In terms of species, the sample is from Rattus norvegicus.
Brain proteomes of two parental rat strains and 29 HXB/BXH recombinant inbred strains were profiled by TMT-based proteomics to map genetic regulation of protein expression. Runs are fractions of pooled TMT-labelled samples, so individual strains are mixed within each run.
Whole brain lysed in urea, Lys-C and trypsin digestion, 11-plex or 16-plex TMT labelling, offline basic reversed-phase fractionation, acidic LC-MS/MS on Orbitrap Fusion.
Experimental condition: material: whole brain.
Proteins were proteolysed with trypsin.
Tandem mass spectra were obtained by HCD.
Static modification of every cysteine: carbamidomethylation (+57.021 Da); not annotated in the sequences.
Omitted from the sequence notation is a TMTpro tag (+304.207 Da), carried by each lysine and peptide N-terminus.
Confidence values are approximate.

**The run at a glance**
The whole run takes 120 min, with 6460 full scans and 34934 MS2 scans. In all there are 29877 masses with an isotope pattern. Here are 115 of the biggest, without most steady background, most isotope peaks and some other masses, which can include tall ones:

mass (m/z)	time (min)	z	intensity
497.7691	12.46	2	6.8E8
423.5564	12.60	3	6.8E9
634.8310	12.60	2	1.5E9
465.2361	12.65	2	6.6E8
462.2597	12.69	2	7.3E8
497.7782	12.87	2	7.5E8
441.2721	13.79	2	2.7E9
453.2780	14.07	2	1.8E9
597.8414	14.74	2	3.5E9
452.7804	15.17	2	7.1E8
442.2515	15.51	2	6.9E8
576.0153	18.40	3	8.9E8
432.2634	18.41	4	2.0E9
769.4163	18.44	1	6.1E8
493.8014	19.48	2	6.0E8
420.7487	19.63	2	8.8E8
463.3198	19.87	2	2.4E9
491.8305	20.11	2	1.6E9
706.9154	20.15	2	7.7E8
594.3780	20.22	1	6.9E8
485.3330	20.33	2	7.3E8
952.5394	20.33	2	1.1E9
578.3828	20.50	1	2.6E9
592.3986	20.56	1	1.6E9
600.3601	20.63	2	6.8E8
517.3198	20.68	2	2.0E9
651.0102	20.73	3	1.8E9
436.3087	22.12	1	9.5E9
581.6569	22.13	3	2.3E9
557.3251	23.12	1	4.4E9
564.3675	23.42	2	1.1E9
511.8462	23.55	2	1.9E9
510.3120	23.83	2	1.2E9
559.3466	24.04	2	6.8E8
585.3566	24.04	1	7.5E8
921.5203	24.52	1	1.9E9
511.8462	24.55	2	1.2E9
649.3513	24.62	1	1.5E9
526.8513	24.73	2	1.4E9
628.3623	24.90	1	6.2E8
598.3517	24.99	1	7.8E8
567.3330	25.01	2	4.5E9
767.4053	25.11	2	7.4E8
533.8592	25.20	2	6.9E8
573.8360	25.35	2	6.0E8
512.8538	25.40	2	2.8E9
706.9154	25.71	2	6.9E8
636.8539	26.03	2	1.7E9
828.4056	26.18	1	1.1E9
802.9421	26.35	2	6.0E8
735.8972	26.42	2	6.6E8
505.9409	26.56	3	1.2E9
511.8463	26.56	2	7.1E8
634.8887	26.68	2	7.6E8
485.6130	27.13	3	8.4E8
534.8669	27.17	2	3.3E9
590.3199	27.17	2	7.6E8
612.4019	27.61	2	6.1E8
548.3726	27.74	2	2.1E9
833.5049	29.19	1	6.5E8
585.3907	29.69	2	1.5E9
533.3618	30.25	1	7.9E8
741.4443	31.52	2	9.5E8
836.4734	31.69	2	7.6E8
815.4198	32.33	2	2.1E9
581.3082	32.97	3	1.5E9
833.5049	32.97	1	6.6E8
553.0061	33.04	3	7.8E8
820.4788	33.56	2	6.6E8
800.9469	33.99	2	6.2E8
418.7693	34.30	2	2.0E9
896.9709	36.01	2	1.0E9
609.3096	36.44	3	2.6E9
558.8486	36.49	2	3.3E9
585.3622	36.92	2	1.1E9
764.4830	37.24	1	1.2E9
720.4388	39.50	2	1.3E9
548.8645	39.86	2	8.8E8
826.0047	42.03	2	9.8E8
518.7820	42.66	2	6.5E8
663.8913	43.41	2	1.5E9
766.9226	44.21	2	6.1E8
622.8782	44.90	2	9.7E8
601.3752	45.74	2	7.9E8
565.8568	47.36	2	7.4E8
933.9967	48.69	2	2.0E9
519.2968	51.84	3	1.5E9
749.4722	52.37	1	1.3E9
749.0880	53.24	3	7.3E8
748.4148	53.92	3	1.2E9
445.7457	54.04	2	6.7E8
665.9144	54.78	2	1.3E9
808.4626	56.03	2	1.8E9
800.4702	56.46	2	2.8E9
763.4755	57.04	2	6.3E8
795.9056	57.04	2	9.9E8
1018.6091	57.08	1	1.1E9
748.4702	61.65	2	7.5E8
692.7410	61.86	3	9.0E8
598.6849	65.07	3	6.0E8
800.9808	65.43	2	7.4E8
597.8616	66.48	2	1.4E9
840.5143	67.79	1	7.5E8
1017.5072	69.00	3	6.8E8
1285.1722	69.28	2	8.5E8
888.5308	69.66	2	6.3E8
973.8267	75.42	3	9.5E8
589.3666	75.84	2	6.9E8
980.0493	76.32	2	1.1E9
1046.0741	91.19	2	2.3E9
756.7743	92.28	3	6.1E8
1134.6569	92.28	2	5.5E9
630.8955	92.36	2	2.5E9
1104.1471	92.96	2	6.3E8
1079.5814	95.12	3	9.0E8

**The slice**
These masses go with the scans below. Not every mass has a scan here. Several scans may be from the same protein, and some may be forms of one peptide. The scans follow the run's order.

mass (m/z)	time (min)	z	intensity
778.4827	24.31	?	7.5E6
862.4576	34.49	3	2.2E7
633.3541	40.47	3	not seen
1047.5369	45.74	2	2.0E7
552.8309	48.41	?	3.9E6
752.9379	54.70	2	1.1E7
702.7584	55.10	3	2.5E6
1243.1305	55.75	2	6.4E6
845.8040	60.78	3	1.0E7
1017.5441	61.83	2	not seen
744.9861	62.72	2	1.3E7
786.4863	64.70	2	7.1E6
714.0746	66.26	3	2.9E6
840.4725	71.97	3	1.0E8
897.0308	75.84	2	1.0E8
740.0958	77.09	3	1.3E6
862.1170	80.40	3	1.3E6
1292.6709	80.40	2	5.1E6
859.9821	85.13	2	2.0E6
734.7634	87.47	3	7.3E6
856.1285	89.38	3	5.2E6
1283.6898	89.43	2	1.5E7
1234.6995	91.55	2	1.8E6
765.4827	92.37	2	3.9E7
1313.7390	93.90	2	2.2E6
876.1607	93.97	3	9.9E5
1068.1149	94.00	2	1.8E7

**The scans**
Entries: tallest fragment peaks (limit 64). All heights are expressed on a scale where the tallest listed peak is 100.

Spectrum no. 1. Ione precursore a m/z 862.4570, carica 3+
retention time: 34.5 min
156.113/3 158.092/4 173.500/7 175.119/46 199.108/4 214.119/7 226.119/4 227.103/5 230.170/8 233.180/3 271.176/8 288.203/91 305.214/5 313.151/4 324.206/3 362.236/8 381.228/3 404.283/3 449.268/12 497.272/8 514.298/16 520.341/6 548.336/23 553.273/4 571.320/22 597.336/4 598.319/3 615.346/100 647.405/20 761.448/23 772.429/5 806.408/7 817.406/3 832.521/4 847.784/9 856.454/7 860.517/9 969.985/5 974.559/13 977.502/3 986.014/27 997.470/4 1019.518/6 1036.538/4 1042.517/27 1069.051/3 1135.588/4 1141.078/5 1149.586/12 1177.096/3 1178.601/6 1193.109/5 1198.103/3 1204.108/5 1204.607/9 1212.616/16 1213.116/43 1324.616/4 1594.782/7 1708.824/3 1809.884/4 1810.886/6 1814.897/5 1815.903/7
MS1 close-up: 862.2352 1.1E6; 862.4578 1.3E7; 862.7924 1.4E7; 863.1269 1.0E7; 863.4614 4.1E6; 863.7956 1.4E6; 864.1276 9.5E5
Peptide: GSVVNVNPTNTRPQSDTPEIR
Probability: 99%
Fragment annotation:
175.119: y1
288.203: y2
514.298: y4
615.346: y5
817.406: y7
1042.517: y9
806.408: y14++
969.985: y17++
1019.518: y18++
1069.051: y19++
362.236: b1
449.268: b2
548.336: b3
647.405: b4
761.448: b5
860.517: b6
974.559: b7
772.429: b12++
986.014: b16++
1036.538: b17++
1149.586: b19++
158.092: y1-NH3
271.176: y2-NH3
497.272: y4-NH3
597.336: y5-H2O
598.319: y5-NH3
1594.782: y14-NH3
1708.824: y15-NH3
977.502: b16-NH3++
1141.078: b19-NH3++
520.341: a3
832.521: a6
856.454: prec-H2O+++
199.108: int. PT
214.119: int. VN
226.119: int. PQ
227.103: int. PE
313.151: int. NPT
305.214: whole tag

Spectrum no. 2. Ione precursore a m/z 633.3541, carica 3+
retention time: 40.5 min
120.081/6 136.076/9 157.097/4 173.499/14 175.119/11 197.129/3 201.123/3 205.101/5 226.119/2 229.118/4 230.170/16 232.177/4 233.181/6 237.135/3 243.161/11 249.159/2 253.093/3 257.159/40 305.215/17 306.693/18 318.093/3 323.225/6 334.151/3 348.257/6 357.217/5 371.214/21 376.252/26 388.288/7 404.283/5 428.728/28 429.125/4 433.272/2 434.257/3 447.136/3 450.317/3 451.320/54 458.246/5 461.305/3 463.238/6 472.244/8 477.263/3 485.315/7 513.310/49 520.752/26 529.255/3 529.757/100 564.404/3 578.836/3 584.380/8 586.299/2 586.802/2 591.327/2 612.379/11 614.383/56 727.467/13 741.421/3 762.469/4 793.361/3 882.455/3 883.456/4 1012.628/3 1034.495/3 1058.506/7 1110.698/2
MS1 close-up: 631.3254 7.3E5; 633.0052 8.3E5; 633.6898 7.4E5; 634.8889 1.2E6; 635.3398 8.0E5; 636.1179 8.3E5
Peptide: AHVEDSDLIYK
Probability: 99%
Fragment annotation:
451.320: y1
614.383: y2
727.467: y3
376.252: b1
513.310: b2
257.159: b2++
612.379: b3
306.693: b3++
741.421: b4
371.214: b4++
428.728: b5++
472.244: b6++
1058.506: b7
529.757: b7++
586.299: b8++
463.238: b6-H2O++
520.752: b7-H2O++
348.257: a1
485.315: a2
584.380: a3
201.123: int. VE-CO
229.118: int. VE
237.135: int. HV
318.093: int. DSD
447.136: int. EDSD
136.076: imm Y
305.215: whole tag
586.802: b8++ iso1

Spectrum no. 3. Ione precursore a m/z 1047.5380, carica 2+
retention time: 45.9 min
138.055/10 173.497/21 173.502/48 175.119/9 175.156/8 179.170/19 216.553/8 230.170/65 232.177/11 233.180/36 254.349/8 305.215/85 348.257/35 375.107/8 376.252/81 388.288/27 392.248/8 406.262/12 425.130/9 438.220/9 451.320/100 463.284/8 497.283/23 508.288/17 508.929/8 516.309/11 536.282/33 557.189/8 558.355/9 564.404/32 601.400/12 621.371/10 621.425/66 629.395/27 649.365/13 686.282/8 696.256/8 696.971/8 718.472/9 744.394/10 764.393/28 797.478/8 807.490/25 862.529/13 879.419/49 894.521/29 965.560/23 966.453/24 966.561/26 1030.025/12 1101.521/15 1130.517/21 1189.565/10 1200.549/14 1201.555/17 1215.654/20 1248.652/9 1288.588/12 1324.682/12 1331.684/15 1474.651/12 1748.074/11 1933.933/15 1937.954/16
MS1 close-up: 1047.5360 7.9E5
Peptide: ACLDDSYASGEGLK
Probability: 99%
Fragment annotation:
451.320: y1
564.404: y2
621.425: y3
807.490: y5
894.521: y6
965.560: y7
1215.654: y9
376.252: b1
536.282: b2
649.365: b3
764.393: b4
879.419: b5
966.453: b6
1200.549: b8
348.257: a1
508.288: a2
621.371: a3
305.215: whole tag
966.561: y7 iso1
1201.555: b8 iso1

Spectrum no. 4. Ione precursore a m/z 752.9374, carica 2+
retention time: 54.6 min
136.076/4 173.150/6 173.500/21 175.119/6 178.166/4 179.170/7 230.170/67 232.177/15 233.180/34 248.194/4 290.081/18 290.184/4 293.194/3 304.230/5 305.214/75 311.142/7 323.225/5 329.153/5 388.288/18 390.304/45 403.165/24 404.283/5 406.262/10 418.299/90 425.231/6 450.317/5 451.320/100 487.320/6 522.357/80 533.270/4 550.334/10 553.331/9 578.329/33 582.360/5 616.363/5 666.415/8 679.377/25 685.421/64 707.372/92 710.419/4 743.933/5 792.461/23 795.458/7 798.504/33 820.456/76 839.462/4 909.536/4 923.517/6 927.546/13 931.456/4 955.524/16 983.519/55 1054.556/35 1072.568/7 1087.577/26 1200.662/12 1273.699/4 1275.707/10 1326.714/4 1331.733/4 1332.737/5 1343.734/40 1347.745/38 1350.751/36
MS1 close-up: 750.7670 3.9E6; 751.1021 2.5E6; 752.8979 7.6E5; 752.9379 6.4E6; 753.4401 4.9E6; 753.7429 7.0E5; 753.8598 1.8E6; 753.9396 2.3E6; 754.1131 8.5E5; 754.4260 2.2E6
Peptide: LCELYAK
Probability: 60%
Other candidates: ICELYAK 40%
Leucine and isoleucine cannot be told apart here.
Fragment annotation, assuming the first:
451.320: y1
522.357: y2
685.421: y3
798.504: y4
927.546: y5
1087.577: y6
418.299: b1
578.329: b2
707.372: b3
820.456: b4
983.519: b5
1054.556: b6
909.536: y5-H2O
390.304: a1
550.334: a2
679.377: a3
792.461: a4
955.524: a5
743.933: prec-H2O++
290.081: int. CE
403.165: int. CEL
136.076: imm Y
305.214: whole tag

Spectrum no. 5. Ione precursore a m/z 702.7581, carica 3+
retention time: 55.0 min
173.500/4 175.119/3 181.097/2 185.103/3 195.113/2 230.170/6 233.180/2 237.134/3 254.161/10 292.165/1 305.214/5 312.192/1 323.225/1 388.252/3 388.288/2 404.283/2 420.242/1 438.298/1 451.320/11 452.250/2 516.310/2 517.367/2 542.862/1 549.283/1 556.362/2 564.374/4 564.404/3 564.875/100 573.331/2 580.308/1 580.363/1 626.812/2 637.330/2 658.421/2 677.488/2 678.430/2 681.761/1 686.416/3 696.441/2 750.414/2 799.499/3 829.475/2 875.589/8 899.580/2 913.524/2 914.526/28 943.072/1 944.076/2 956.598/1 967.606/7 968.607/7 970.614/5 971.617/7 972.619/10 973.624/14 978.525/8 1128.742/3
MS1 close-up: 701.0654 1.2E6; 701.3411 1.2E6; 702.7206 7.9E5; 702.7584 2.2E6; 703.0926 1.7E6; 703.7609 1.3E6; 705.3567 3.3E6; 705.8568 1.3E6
Peptide: M[Oxidation]QGILDPRPTIIK
Probability: 99%
Fragment annotation:
451.320: y1
564.404: y2
677.488: y3
875.589: y5
438.298: y5++
1128.742: y7
564.875: y7++
452.250: b1
580.308: b2
637.330: b3
750.414: b4
978.525: b6
556.362: y7-NH3++
516.310: b2-CH4SO
573.331: b3-CH4SO
686.416: b4-CH4SO
799.499: b5-CH4SO
914.526: b6-CH4SO
254.161: int. PR
312.192: int. PTI
678.430: int. PRPTII
305.214: whole tag

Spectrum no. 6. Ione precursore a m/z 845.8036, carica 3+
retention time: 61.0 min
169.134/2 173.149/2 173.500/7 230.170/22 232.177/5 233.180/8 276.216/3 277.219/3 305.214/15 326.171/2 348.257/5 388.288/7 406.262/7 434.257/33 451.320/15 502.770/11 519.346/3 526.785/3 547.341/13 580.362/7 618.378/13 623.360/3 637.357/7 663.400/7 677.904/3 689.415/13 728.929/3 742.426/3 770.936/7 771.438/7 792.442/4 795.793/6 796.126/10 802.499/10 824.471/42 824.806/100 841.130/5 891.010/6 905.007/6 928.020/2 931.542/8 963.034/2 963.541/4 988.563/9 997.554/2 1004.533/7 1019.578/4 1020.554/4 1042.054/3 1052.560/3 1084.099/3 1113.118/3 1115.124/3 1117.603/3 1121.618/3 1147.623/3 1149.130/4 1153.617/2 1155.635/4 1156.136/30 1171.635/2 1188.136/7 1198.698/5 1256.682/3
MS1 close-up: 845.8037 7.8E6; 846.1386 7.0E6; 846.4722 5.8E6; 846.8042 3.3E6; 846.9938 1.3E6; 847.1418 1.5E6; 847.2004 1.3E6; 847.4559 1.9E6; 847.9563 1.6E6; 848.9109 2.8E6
Peptide: EIAALEGERPLPVEM[Oxidation]EK
Probability: 99%
Fragment annotation:
451.320: y1
580.362: y2
1052.560: y6
526.785: y6++
434.257: b1
547.341: b2
618.378: b3
689.415: b4
802.499: b5
931.542: b6
988.563: b7
1117.603: b8
637.357: b9++
742.426: b11++
905.007: b14++
663.400: y3-CH4SO
792.442: y4-CH4SO
1198.698: y8-CH4SO
1256.682: b9-NH3
406.262: a1
519.346: a2
824.471: prec-CH4SO+++
326.171: int. PVE
305.214: whole tag
824.806: prec-CH4SO+++ iso1

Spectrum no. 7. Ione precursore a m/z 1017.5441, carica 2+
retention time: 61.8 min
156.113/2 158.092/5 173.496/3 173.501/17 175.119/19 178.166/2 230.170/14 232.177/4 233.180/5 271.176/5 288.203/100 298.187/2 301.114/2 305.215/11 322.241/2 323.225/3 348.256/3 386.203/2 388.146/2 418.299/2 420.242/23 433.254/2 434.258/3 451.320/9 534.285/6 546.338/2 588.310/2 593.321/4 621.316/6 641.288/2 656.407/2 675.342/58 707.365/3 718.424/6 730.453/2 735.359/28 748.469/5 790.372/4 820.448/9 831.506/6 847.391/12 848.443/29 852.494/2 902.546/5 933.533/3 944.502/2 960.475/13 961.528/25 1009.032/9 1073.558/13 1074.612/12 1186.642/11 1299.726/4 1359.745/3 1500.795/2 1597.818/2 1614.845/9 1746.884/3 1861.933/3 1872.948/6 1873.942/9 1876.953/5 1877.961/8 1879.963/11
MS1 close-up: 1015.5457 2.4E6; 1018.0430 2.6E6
Peptide: DNSNIILLGDSQGDLR
Probability: 99%
Fragment annotation:
175.119: y1
288.203: y2
588.310: y5
675.342: y6
790.372: y7
847.391: y8
960.475: y9
1073.558: y10
1186.642: y11
1299.726: y12
1500.795: y14
1614.845: y15
420.242: b1
534.285: b2
621.316: b3
735.359: b4
848.443: b5
961.528: b6
1074.612: b7
1359.745: b10
1746.884: b14
158.092: y1-NH3
271.176: y2-NH3
386.203: y3-NH3
1597.818: y15-NH3
944.502: b6-NH3
593.321: a3
707.365: a4
820.448: a5
933.533: a6
1009.032: prec-NH3++
301.114: int. QGD
388.146: int. GDSQ
305.215: whole tag

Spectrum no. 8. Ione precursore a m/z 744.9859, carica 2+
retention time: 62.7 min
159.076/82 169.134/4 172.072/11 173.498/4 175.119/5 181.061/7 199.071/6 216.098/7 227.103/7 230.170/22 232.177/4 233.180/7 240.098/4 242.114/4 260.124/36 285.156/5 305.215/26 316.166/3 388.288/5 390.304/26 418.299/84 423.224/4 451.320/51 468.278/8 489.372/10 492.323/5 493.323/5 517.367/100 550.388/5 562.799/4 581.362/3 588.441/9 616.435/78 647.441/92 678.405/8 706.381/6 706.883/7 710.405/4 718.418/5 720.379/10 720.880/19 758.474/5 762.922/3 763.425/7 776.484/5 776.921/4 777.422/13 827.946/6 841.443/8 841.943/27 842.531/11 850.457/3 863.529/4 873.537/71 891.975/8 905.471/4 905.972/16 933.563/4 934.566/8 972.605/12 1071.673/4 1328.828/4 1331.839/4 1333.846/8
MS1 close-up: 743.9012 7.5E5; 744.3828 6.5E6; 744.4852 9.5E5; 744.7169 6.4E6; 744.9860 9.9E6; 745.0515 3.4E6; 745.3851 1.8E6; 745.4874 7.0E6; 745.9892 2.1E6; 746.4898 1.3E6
Peptide: LVVPEPVK
Probability: 99%
Fragment annotation:
451.320: y1
550.388: y2
647.441: y3
776.484: y4
873.537: y5
972.605: y6
1071.673: y7
418.299: b1
517.367: b2
616.435: b3
842.531: b5
758.474: y4-H2O
390.304: a1
489.372: a2
588.441: a3
227.103: int. PE
423.224: int. VPEP
305.215: whole tag

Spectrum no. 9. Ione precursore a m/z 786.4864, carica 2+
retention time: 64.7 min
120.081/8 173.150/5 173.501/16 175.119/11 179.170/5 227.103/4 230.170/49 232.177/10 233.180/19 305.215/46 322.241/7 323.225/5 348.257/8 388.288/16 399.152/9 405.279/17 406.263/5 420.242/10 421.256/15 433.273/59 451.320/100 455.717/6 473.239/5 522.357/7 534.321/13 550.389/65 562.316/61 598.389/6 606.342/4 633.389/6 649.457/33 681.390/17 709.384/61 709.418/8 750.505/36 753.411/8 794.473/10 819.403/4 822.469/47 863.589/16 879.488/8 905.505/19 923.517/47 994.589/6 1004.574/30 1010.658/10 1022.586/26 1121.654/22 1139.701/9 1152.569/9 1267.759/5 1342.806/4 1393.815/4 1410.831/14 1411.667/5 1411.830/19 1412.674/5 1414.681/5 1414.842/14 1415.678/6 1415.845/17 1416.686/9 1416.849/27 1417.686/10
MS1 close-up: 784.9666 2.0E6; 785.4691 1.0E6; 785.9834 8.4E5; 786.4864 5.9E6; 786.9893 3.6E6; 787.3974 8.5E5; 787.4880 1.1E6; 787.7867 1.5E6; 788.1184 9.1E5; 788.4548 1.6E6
Peptide: QEFLTVVK
Probability: 99%
Fragment annotation:
451.320: y1
550.389: y2
649.457: y3
750.505: y4
863.589: y5
1010.658: y6
1139.701: y7
433.273: b1
562.316: b2
709.384: b3
822.469: b4
923.517: b5
1022.586: b6
1121.654: b7
905.505: b5-H2O
1004.574: b6-H2O
405.279: a1
534.321: a2
681.390: a3
794.473: a4
994.589: a6
120.081: imm F
305.215: whole tag

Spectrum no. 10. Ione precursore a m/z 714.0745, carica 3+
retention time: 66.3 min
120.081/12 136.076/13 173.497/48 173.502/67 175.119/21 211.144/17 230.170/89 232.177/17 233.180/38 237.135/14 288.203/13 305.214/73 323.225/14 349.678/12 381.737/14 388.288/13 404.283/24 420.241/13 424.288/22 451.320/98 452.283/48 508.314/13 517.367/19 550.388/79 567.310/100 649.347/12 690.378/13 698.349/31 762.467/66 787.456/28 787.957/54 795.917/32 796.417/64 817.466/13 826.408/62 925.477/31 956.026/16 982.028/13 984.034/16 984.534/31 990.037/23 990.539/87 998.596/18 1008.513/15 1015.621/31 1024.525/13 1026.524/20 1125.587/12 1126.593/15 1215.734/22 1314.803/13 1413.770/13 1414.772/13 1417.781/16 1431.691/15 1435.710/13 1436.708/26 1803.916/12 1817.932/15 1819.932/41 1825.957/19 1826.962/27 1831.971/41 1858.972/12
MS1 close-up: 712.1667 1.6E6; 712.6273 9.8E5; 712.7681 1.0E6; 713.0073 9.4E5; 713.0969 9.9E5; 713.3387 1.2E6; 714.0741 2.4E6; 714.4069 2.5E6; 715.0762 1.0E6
Peptide: FDMQVTVPRPDVK
Probability: 99%
Fragment annotation:
451.320: y1
550.388: y2
762.467: y4
381.737: y4++
1015.621: y6
508.314: y6++
1215.734: y8
1314.803: y9
787.456: y11++
452.283: b1
567.310: b2
698.349: b3
826.408: b4
925.477: b5
1026.524: b6
1125.587: b7
795.917: b11++
998.596: y6-NH3
1008.513: b6-H2O
424.288: a1
120.081: imm F
305.214: whole tag
1126.593: b7 iso1

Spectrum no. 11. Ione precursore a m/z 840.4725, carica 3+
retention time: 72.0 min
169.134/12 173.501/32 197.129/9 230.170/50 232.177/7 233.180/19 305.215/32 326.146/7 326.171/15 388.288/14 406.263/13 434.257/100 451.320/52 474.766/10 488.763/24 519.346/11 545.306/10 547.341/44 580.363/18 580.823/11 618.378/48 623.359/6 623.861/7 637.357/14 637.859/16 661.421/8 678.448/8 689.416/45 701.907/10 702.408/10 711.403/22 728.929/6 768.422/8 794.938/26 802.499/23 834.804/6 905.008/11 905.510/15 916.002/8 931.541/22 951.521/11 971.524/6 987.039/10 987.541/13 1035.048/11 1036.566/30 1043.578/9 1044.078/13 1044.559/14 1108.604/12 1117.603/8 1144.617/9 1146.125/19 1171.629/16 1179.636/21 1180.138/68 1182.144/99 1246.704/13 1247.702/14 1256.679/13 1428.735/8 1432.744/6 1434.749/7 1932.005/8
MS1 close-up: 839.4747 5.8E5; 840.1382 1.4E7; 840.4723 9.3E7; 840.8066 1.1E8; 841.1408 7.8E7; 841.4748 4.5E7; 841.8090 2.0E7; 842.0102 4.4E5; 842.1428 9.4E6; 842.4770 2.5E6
Compared with scan 6, the neutral mass is about 15.99 Da lighter. The peaks in common include that scan's b4, b5, b6, b8, b9++, b14++, y1 and y2. Moved by the same mass: scan 6's y6 to 1036.566.
Peptide: EIAALEGERPLPVEMEK
Probability: 99%
Fragment annotation:
451.320: y1
580.363: y2
711.403: y3
1036.566: y6
1246.704: y8
623.861: y8++
701.907: y9++
794.938: y11++
916.002: y13++
951.521: y14++
987.039: y15++
1043.578: y16++
434.257: b1
547.341: b2
618.378: b3
689.416: b4
802.499: b5
931.541: b6
1117.603: b8
637.357: b9++
905.008: b14++
1035.048: b16++
1256.679: b9-NH3
406.263: a1
519.346: a2
661.421: a4
834.804: prec-NH3+++
169.134: int. PV-CO
197.129: int. PV
326.171: int. PVE
305.215: whole tag
637.859: b9++ iso1
702.408: y9++ iso1
905.510: b14++ iso1
987.541: y15++ iso1
1044.078: y16++ iso1
1247.702: y8 iso1

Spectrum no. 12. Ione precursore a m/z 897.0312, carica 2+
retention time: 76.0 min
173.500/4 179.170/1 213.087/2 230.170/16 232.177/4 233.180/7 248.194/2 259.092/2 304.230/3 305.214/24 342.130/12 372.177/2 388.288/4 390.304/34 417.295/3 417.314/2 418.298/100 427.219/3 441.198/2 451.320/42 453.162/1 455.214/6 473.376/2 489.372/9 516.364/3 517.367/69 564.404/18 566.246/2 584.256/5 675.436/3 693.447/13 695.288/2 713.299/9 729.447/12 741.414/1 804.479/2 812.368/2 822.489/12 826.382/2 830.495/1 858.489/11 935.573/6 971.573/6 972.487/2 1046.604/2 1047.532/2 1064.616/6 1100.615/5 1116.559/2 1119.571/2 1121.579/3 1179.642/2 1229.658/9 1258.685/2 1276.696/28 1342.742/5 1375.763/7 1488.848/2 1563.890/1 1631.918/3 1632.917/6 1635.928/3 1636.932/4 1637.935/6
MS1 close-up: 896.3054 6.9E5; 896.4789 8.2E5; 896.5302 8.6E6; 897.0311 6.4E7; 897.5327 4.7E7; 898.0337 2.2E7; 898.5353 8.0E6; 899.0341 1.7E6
Peptide: IVPDEIEEIK
Probability: 99%
Fragment annotation:
451.320: y1
564.404: y2
693.447: y3
822.489: y4
935.573: y5
1064.616: y6
1179.642: y7
1276.696: y8
1375.763: y9
418.298: b1
517.367: b2
729.447: b4
858.489: b5
971.573: b6
1100.615: b7
1229.658: b8
1342.742: b9
675.436: y3-H2O
804.479: y4-H2O
1046.604: y6-H2O
1258.685: y8-H2O
390.304: a1
489.372: a2
830.495: a5
213.087: int. PD
259.092: int. EE
342.130: int. PDE
372.177: int. EIE
441.198: int. VPDE
455.214: int. PDEI
584.256: int. PDEIE
713.299: int. PDEIEE
305.214: whole tag

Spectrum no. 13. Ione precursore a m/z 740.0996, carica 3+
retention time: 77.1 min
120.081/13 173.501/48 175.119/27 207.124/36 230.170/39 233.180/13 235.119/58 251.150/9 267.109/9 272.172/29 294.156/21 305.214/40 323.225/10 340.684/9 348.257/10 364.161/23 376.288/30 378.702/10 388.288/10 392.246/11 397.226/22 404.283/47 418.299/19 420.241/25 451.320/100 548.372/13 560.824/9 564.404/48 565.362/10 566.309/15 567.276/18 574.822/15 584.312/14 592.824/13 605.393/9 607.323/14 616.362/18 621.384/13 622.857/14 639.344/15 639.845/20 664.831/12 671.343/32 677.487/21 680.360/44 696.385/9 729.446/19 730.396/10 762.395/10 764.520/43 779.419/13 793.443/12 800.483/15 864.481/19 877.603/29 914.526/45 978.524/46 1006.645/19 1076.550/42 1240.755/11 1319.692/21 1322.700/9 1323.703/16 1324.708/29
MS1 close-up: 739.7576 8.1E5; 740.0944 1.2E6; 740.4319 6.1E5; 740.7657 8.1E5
Peptide: DM[Oxidation]LLANPHELSLLK
Probability: 99%
Fragment annotation:
451.320: y1
564.404: y2
677.487: y3
764.520: y4
877.603: y5
1006.645: y6
1240.755: y8
420.241: b1
567.276: b2
680.360: b3
793.443: b4
864.481: b5
978.524: b6
671.343: b9++
616.362: b3-CH4SO
729.446: b4-CH4SO
800.483: b5-CH4SO
914.526: b6-CH4SO
762.395: b11-H2O++
392.246: a1
364.161: int. PHE
305.214: whole tag

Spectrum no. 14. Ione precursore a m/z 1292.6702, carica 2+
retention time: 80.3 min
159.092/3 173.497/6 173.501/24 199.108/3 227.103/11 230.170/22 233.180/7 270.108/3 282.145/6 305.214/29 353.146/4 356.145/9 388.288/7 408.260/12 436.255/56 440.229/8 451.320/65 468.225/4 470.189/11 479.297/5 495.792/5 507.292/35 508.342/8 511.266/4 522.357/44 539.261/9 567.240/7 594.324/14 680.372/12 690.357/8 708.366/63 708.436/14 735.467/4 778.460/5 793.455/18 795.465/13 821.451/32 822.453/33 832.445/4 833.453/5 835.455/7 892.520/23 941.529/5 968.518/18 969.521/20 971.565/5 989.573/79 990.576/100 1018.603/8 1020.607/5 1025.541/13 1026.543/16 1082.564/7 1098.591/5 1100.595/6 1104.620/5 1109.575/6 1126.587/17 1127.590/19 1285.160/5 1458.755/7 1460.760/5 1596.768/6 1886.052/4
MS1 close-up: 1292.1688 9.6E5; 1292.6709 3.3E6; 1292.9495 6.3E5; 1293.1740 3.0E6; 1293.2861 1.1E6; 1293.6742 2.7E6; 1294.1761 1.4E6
Peptide: MASNIFGTPEENPPSWAK
Probability: 99%
Fragment annotation:
451.320: y1
522.357: y2
708.436: y3
795.465: y4
892.520: y5
989.573: y6
1458.755: y10
436.255: b1
507.292: b2
594.324: b3
708.366: b4
821.451: b5
968.518: b6
1025.541: b7
1126.587: b8
971.565: y6-H2O
690.357: b4-H2O
408.260: a1
479.297: a2
680.372: a4
793.455: a5
1098.591: a8
199.108: int. TP
227.103: int. PE
282.145: int. PPS
356.145: int. PEE
468.225: int. PPSW
470.189: int. PEEN
539.261: int. PPSWA
567.240: int. PEENP
159.092: imm W
305.214: whole tag
822.453: b5 iso1
969.521: b6 iso1
1026.543: b7 iso1
1127.590: b8 iso1

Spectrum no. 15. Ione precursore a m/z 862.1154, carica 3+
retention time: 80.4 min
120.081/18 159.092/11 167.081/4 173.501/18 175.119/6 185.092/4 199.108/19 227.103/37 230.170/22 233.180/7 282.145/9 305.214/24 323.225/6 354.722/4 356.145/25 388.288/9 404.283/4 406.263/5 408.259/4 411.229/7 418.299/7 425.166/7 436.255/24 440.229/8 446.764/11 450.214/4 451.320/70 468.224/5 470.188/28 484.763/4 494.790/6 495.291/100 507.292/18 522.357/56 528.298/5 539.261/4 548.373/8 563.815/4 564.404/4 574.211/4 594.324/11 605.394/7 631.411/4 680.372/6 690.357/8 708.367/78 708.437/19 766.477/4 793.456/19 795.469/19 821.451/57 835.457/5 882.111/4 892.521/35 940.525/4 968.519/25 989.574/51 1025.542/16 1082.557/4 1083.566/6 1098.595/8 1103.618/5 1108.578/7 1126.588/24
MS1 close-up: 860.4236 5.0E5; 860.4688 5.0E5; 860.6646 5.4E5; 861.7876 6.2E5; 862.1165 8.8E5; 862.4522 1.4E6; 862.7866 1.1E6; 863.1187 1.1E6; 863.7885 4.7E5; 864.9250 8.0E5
Same neutral mass as scan 14, at another charge and at about the same time. Shared peaks include scan 14's b7, b8, y1, y2, y3, y4, y5 and y6.
Peptide: MASNIFGTPEENPPSWAK
Probability: 99%
Fragment annotation:
451.320: y1
522.357: y2
708.437: y3
354.722: y3++
795.469: y4
892.521: y5
446.764: y5++
989.574: y6
495.291: y6++
1103.618: y7
436.255: b1
507.292: b2
594.324: b3
708.367: b4
821.451: b5
968.519: b6
1025.542: b7
1126.588: b8
690.357: b4-H2O
1108.578: b8-H2O
408.259: a1
680.372: a4
793.456: a5
940.525: a6
1098.595: a8
167.081: int. PS-H2O
185.092: int. PS
199.108: int. TP
227.103: int. PE
282.145: int. PPS
356.145: int. PEE
468.224: int. PPSW
470.188: int. PEEN
539.261: int. PPSWA
120.081: imm F
159.092: imm W
305.214: whole tag

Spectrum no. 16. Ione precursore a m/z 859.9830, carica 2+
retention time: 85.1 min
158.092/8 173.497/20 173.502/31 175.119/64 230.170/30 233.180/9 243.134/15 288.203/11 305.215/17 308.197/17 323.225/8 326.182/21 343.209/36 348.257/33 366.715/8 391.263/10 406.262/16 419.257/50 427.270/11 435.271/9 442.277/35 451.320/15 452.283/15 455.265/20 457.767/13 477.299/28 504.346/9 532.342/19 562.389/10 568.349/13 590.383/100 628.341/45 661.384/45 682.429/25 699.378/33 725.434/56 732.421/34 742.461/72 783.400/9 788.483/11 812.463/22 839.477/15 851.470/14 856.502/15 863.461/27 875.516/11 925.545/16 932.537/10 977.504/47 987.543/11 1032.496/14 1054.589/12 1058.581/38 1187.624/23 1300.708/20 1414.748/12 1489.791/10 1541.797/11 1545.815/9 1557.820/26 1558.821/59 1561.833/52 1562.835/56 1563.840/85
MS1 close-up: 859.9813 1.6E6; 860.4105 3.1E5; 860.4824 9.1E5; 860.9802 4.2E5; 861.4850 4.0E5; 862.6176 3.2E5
Peptide: NLEAMNPPLFLR
Probability: 99%
Fragment annotation:
175.119: y1
288.203: y2
435.271: y3
742.461: y6
856.502: y7
987.543: y8
1058.581: y9
1187.624: y10
1300.708: y11
419.257: b1
532.342: b2
661.384: b3
732.421: b4
863.461: b5
977.504: b6
158.092: y1-NH3
725.434: y6-NH3
839.477: y7-NH3
1414.748: b10-NH3
391.263: a1
504.346: a2
851.470: prec-NH3++
308.197: int. PPL
455.265: int. PPLF
568.349: int. PPLFL
305.215: whole tag

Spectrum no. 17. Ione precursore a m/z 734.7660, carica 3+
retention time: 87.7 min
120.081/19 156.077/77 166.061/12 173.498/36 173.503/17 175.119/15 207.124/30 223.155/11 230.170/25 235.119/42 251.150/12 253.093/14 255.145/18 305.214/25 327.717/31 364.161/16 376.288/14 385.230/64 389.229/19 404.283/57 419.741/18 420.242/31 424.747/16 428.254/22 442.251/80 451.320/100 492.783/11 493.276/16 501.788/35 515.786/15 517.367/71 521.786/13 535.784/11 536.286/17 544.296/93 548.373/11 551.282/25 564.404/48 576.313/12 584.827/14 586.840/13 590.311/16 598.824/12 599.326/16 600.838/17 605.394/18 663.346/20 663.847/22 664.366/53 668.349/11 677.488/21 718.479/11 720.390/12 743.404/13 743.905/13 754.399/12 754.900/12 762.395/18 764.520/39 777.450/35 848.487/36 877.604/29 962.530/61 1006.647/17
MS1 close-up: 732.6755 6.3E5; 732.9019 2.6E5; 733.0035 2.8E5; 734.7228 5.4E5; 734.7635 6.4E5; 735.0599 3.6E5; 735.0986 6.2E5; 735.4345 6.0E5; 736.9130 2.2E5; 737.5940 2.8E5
Relative to scan 13, the neutral mass is about 16.00 Da lighter. Recurring here: that scan's b1, y1, y2, y3, y4, y5 and y6. Moved by the same mass: scan 13's b2 to 551.282, b3 to 664.366, b4 to 777.450, b5 to 848.487, b6 to 962.530.
Peptide: DMLLANPHELSLLK
Probability: 99%
Fragment annotation:
451.320: y1
564.404: y2
677.488: y3
764.520: y4
877.604: y5
1006.647: y6
420.242: b1
551.282: b2
664.366: b3
777.450: b4
848.487: b5
962.530: b6
598.824: b8++
663.346: b9++
590.311: b8-NH3++
754.399: b11-H2O++
364.161: int. PHE
305.214: whole tag
599.326: b8++ iso1
663.847: b9++ iso1
754.900: b11-H2O++ iso1

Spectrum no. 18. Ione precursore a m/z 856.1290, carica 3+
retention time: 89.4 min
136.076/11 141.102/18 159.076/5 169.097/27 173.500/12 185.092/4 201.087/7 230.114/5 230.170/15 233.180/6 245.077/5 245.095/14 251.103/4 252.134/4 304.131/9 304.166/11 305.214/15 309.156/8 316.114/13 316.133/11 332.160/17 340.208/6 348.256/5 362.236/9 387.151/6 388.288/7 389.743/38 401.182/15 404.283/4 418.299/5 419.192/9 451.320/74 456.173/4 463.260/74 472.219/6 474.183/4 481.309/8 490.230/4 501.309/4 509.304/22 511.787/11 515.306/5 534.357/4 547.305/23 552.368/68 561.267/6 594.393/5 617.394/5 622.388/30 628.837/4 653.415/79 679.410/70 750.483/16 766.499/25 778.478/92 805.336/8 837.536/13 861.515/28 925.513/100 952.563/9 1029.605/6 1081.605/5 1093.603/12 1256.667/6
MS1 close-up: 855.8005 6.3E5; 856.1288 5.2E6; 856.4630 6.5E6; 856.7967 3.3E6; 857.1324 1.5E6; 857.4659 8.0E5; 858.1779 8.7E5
Peptide: GFLGVM[Oxidation]PAYSAAEDALTTK
Probability: 99%
Fragment annotation:
451.320: y1
552.368: y2
653.415: y3
766.499: y4
837.536: y5
952.563: y6
1081.605: y7
362.236: b1
509.304: b2
622.388: b3
679.410: b4
778.478: b5
925.513: b6
1093.603: b8
1256.667: b9
534.357: y2-H2O
861.515: b6-CH4SO
1029.605: b8-CH4SO
481.309: a2
594.393: a3
750.483: a5
141.102: int. PA-CO
159.076: int. SA
169.097: int. PA
201.087: int. AE
230.114: int. SAA
245.077: int. ED
245.095: int. M[Oxidation]P
251.103: int. YS
304.131: int. GVM[Oxidation]
316.114: int. AED
316.133: int. M[Oxidation]PA
332.160: int. PAY
387.151: int. AAED
401.182: int. GVM[Oxidation]P
419.192: int. PAYS
490.230: int. PAYSA
561.267: int. PAYSAA
136.076: imm Y
305.214: whole tag

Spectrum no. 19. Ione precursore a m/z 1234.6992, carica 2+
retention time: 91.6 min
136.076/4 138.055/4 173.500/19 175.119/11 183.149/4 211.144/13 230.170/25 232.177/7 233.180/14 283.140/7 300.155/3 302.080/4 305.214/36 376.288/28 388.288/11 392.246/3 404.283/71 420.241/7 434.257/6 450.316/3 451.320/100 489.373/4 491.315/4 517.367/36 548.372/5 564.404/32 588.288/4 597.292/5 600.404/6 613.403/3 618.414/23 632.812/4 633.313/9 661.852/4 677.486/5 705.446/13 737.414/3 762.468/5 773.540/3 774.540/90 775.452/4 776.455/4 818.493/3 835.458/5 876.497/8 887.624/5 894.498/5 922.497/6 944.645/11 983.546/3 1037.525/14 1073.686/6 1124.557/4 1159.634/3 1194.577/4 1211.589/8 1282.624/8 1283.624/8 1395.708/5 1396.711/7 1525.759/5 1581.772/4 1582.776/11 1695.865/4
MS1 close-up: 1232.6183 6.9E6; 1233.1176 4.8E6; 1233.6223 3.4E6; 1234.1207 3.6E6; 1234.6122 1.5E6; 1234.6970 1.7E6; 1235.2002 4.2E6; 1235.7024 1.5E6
Peptide: VLTSGCDSSALEGLPLIK
Probability: 99%
Fragment annotation:
451.320: y1
564.404: y2
677.486: y3
774.540: y4
887.624: y5
944.645: y6
1073.686: y7
404.283: b1
517.367: b2
618.414: b3
705.446: b4
762.468: b5
922.497: b6
1037.525: b7
1124.557: b8
1211.589: b9
1282.624: b10
1395.708: b11
1581.772: b13
600.404: b3-H2O
376.288: a1
489.373: a2
894.498: a6
183.149: int. LP-CO
211.144: int. LP
300.155: int. LEG
305.214: whole tag
1283.624: b10 iso1
1396.711: b11 iso1

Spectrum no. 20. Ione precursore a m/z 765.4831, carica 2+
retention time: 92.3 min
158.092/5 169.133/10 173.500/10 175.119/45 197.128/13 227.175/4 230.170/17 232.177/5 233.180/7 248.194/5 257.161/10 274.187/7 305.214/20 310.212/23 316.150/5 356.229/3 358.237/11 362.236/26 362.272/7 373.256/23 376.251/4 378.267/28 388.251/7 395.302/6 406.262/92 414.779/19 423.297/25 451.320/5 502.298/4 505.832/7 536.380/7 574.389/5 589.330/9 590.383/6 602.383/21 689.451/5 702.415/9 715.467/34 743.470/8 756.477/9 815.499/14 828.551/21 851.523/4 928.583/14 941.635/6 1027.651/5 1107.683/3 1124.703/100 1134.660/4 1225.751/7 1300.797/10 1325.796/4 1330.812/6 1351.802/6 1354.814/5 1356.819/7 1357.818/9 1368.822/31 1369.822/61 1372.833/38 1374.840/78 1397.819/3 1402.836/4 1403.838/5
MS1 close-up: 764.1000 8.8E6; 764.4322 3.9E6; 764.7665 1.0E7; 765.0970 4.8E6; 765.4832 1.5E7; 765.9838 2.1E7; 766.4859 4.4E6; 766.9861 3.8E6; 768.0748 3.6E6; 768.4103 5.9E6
Peptide: TPVILISEVVR
Probability: 99%
Fragment annotation:
175.119: y1
274.187: y2
373.256: y3
502.298: y4
589.330: y5
702.415: y6
815.499: y7
928.583: y8
1027.651: y9
1124.703: y10
406.262: b1
602.383: b3
715.467: b4
828.551: b5
941.635: b6
158.092: y1-NH3
257.161: y2-NH3
356.229: y3-NH3
1107.683: y10-NH3
378.267: a1
574.389: a3
756.477: prec-H2O++
169.133: int. PV-CO
197.128: int. PV
227.175: int. IL
310.212: int. PVI
316.150: int. SEV
423.297: int. PVIL
536.380: int. PVILI
305.214: whole tag

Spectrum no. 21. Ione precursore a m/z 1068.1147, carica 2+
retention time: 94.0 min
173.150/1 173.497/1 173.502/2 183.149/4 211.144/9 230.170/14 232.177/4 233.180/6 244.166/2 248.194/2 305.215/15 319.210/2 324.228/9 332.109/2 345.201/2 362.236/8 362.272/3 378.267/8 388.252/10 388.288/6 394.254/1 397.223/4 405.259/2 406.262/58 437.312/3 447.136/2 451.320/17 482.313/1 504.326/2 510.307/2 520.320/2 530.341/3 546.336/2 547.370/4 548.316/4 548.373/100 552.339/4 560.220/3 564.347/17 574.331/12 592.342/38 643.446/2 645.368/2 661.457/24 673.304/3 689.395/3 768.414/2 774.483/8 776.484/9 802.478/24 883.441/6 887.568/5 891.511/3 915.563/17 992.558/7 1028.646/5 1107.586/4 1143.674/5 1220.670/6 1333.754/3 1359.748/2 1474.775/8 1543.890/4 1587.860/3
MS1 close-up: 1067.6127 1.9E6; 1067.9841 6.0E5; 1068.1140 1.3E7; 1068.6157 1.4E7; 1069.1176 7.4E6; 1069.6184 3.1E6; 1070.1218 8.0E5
Peptide: TWPLILDTDDLPK
Probability: 99%
Fragment annotation:
451.320: y1
548.373: y2
661.457: y3
776.484: y4
891.511: y5
992.558: y6
1107.586: y7
1220.670: y8
1333.754: y9
1543.890: y11
406.262: b1
592.342: b2
689.395: b3
802.478: b4
915.563: b5
1028.646: b6
1143.674: b7
1359.748: b9
1474.775: b10
1587.860: b11
643.446: y3-H2O
574.331: b2-H2O
378.267: a1
564.347: a2
774.483: a4
887.568: a5
183.149: int. PL-CO
211.144: int. PL
324.228: int. PLI
332.109: int. DTD
397.223: int. WPL
437.312: int. PLIL
447.136: int. DTDD
510.307: int. WPLI
552.339: int. PLILD
305.215: whole tag

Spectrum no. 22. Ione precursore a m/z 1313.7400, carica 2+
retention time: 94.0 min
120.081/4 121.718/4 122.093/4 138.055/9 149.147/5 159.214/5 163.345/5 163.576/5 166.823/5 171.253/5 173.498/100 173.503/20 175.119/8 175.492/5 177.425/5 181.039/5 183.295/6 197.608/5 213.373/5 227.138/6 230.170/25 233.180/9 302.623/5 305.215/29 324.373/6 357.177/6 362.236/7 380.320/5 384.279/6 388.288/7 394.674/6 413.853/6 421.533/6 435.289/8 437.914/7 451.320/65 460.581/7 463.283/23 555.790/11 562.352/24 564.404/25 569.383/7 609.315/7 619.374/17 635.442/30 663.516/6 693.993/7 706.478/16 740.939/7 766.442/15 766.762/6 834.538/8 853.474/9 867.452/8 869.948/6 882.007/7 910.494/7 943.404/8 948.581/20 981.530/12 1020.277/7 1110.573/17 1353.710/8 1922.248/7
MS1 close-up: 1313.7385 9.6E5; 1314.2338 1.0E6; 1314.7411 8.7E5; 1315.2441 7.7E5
Peptide: GTVGFSGAELENLVNQAALK
Probability: 99%
Fragment annotation:
451.320: y1
564.404: y2
635.442: y3
706.478: y4
834.538: y5
948.581: y6
362.236: b1
463.283: b2
562.352: b3
619.374: b4
766.442: b5
853.474: b6
910.494: b7
981.530: b8
1110.573: b9
435.289: a2
357.177: int. LEN
120.081: imm F
305.215: whole tag

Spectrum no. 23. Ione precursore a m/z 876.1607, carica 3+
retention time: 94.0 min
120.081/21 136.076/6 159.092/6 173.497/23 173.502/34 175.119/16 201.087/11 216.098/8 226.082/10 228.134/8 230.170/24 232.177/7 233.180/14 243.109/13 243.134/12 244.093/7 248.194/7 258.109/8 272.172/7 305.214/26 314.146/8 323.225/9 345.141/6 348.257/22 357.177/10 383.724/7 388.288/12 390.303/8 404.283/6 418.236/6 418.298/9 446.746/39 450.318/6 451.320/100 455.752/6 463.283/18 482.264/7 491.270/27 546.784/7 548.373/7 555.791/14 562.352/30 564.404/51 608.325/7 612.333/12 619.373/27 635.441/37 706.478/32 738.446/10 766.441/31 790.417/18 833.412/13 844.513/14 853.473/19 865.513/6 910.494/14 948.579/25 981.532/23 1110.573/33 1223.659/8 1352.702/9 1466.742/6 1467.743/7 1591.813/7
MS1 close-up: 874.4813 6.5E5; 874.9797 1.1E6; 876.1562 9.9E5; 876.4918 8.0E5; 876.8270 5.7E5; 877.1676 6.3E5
The same neutral mass as scan 22, in a different charge state and at about the same time. Recurring here: that scan's b7, b8, b9, y1, y2, y3, y4 and y6.
Peptide: GTVGFSGAELENLVNQAALK
Probability: 99%
Fragment annotation:
451.320: y1
564.404: y2
635.441: y3
706.478: y4
948.579: y6
463.283: b2
562.352: b3
619.373: b4
766.441: b5
853.473: b6
910.494: b7
981.532: b8
1110.573: b9
1223.659: b10
1352.702: b11
1466.742: b12
738.446: a5
201.087: int. AE
216.098: int. SGA
226.082: int. EN-H2O
228.134: int. NL
243.109: int. NQ
243.134: int. EL
244.093: int. EN
258.109: int. GAE
314.146: int. NQA
345.141: int. SGAE
357.177: int. LEN
120.081: imm F
305.214: whole tag
1467.743: b12 iso1

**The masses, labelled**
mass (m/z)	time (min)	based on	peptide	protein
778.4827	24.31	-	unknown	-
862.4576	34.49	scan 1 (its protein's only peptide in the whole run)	GSVVNVNPTNTRPQSDTPEIR	Map4k4 (rests on one peptide)
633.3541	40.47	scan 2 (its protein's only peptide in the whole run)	AHVEDSDLIYK	Lrrc8d (rests on one peptide)
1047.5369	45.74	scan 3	ACLDDSYASGEGLK	Iqsec1
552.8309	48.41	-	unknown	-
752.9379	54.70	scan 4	LCELYAK (I or L uncertain)	Maob (or a close relative)
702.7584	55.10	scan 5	M[Oxidation]QGILDPRPTIIK	Gphn
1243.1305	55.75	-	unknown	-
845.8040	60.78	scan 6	EIAALEGERPLPVEM[Oxidation]EK	Hdgf
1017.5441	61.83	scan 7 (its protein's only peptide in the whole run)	DNSNIILLGDSQGDLR	Nt5c3a (rests on one peptide)
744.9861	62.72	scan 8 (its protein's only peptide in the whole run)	LVVPEPVK	Necab2 (rests on one peptide)
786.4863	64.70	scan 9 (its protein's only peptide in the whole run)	QEFLTVVK	Bltp1 (rests on one peptide)
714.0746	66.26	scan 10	FDMQVTVPRPDVK	Yme1l1
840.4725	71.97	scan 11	EIAALEGERPLPVEMEK	Hdgf
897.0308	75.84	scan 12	IVPDEIEEIK	Gphn
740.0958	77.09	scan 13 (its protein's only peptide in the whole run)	DM[Oxidation]LLANPHELSLLK	Ddi2 (rests on one peptide)
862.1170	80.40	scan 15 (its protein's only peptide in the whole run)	MASNIFGTPEENPPSWAK	Jpt1 (rests on one peptide)
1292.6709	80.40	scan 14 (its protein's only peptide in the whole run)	MASNIFGTPEENPPSWAK	Jpt1 (rests on one peptide)
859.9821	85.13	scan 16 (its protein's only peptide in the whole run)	NLEAMNPPLFLR	Ube4a (rests on one peptide)
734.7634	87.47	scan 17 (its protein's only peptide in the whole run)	DMLLANPHELSLLK	Ddi2 (rests on one peptide)
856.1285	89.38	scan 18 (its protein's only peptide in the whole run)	GFLGVM[Oxidation]PAYSAAEDALTTK	Crym (rests on one peptide)
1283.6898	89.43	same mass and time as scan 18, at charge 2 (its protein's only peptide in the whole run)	GFLGVM[Oxidation]PAYSAAEDALTTK	Crym (rests on one peptide)
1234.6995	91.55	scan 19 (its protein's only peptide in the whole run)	VLTSGCDSSALEGLPLIK	Cutc (rests on one peptide)
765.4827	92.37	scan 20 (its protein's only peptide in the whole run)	TPVILISEVVR	Htt (rests on one peptide)
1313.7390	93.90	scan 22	GTVGFSGAELENLVNQAALK	Yme1l1
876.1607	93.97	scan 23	GTVGFSGAELENLVNQAALK	Yme1l1
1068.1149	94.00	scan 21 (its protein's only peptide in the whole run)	TWPLILDTDDLPK	Dip2c (rests on one peptide)

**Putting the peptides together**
- Scans 5 and 12: 2 peptides of Gephyrin (Gphn, Q03555). These scans cover residues 58-67 and 678-690 of its 768 residues.
- Scans 10, 22 and 23: 2 peptides of ATP-dependent zinc metalloprotease YME1L1 (Yme1l1, Q925S8). These scans cover residues 440-452 and 479-498 of its 715 residues.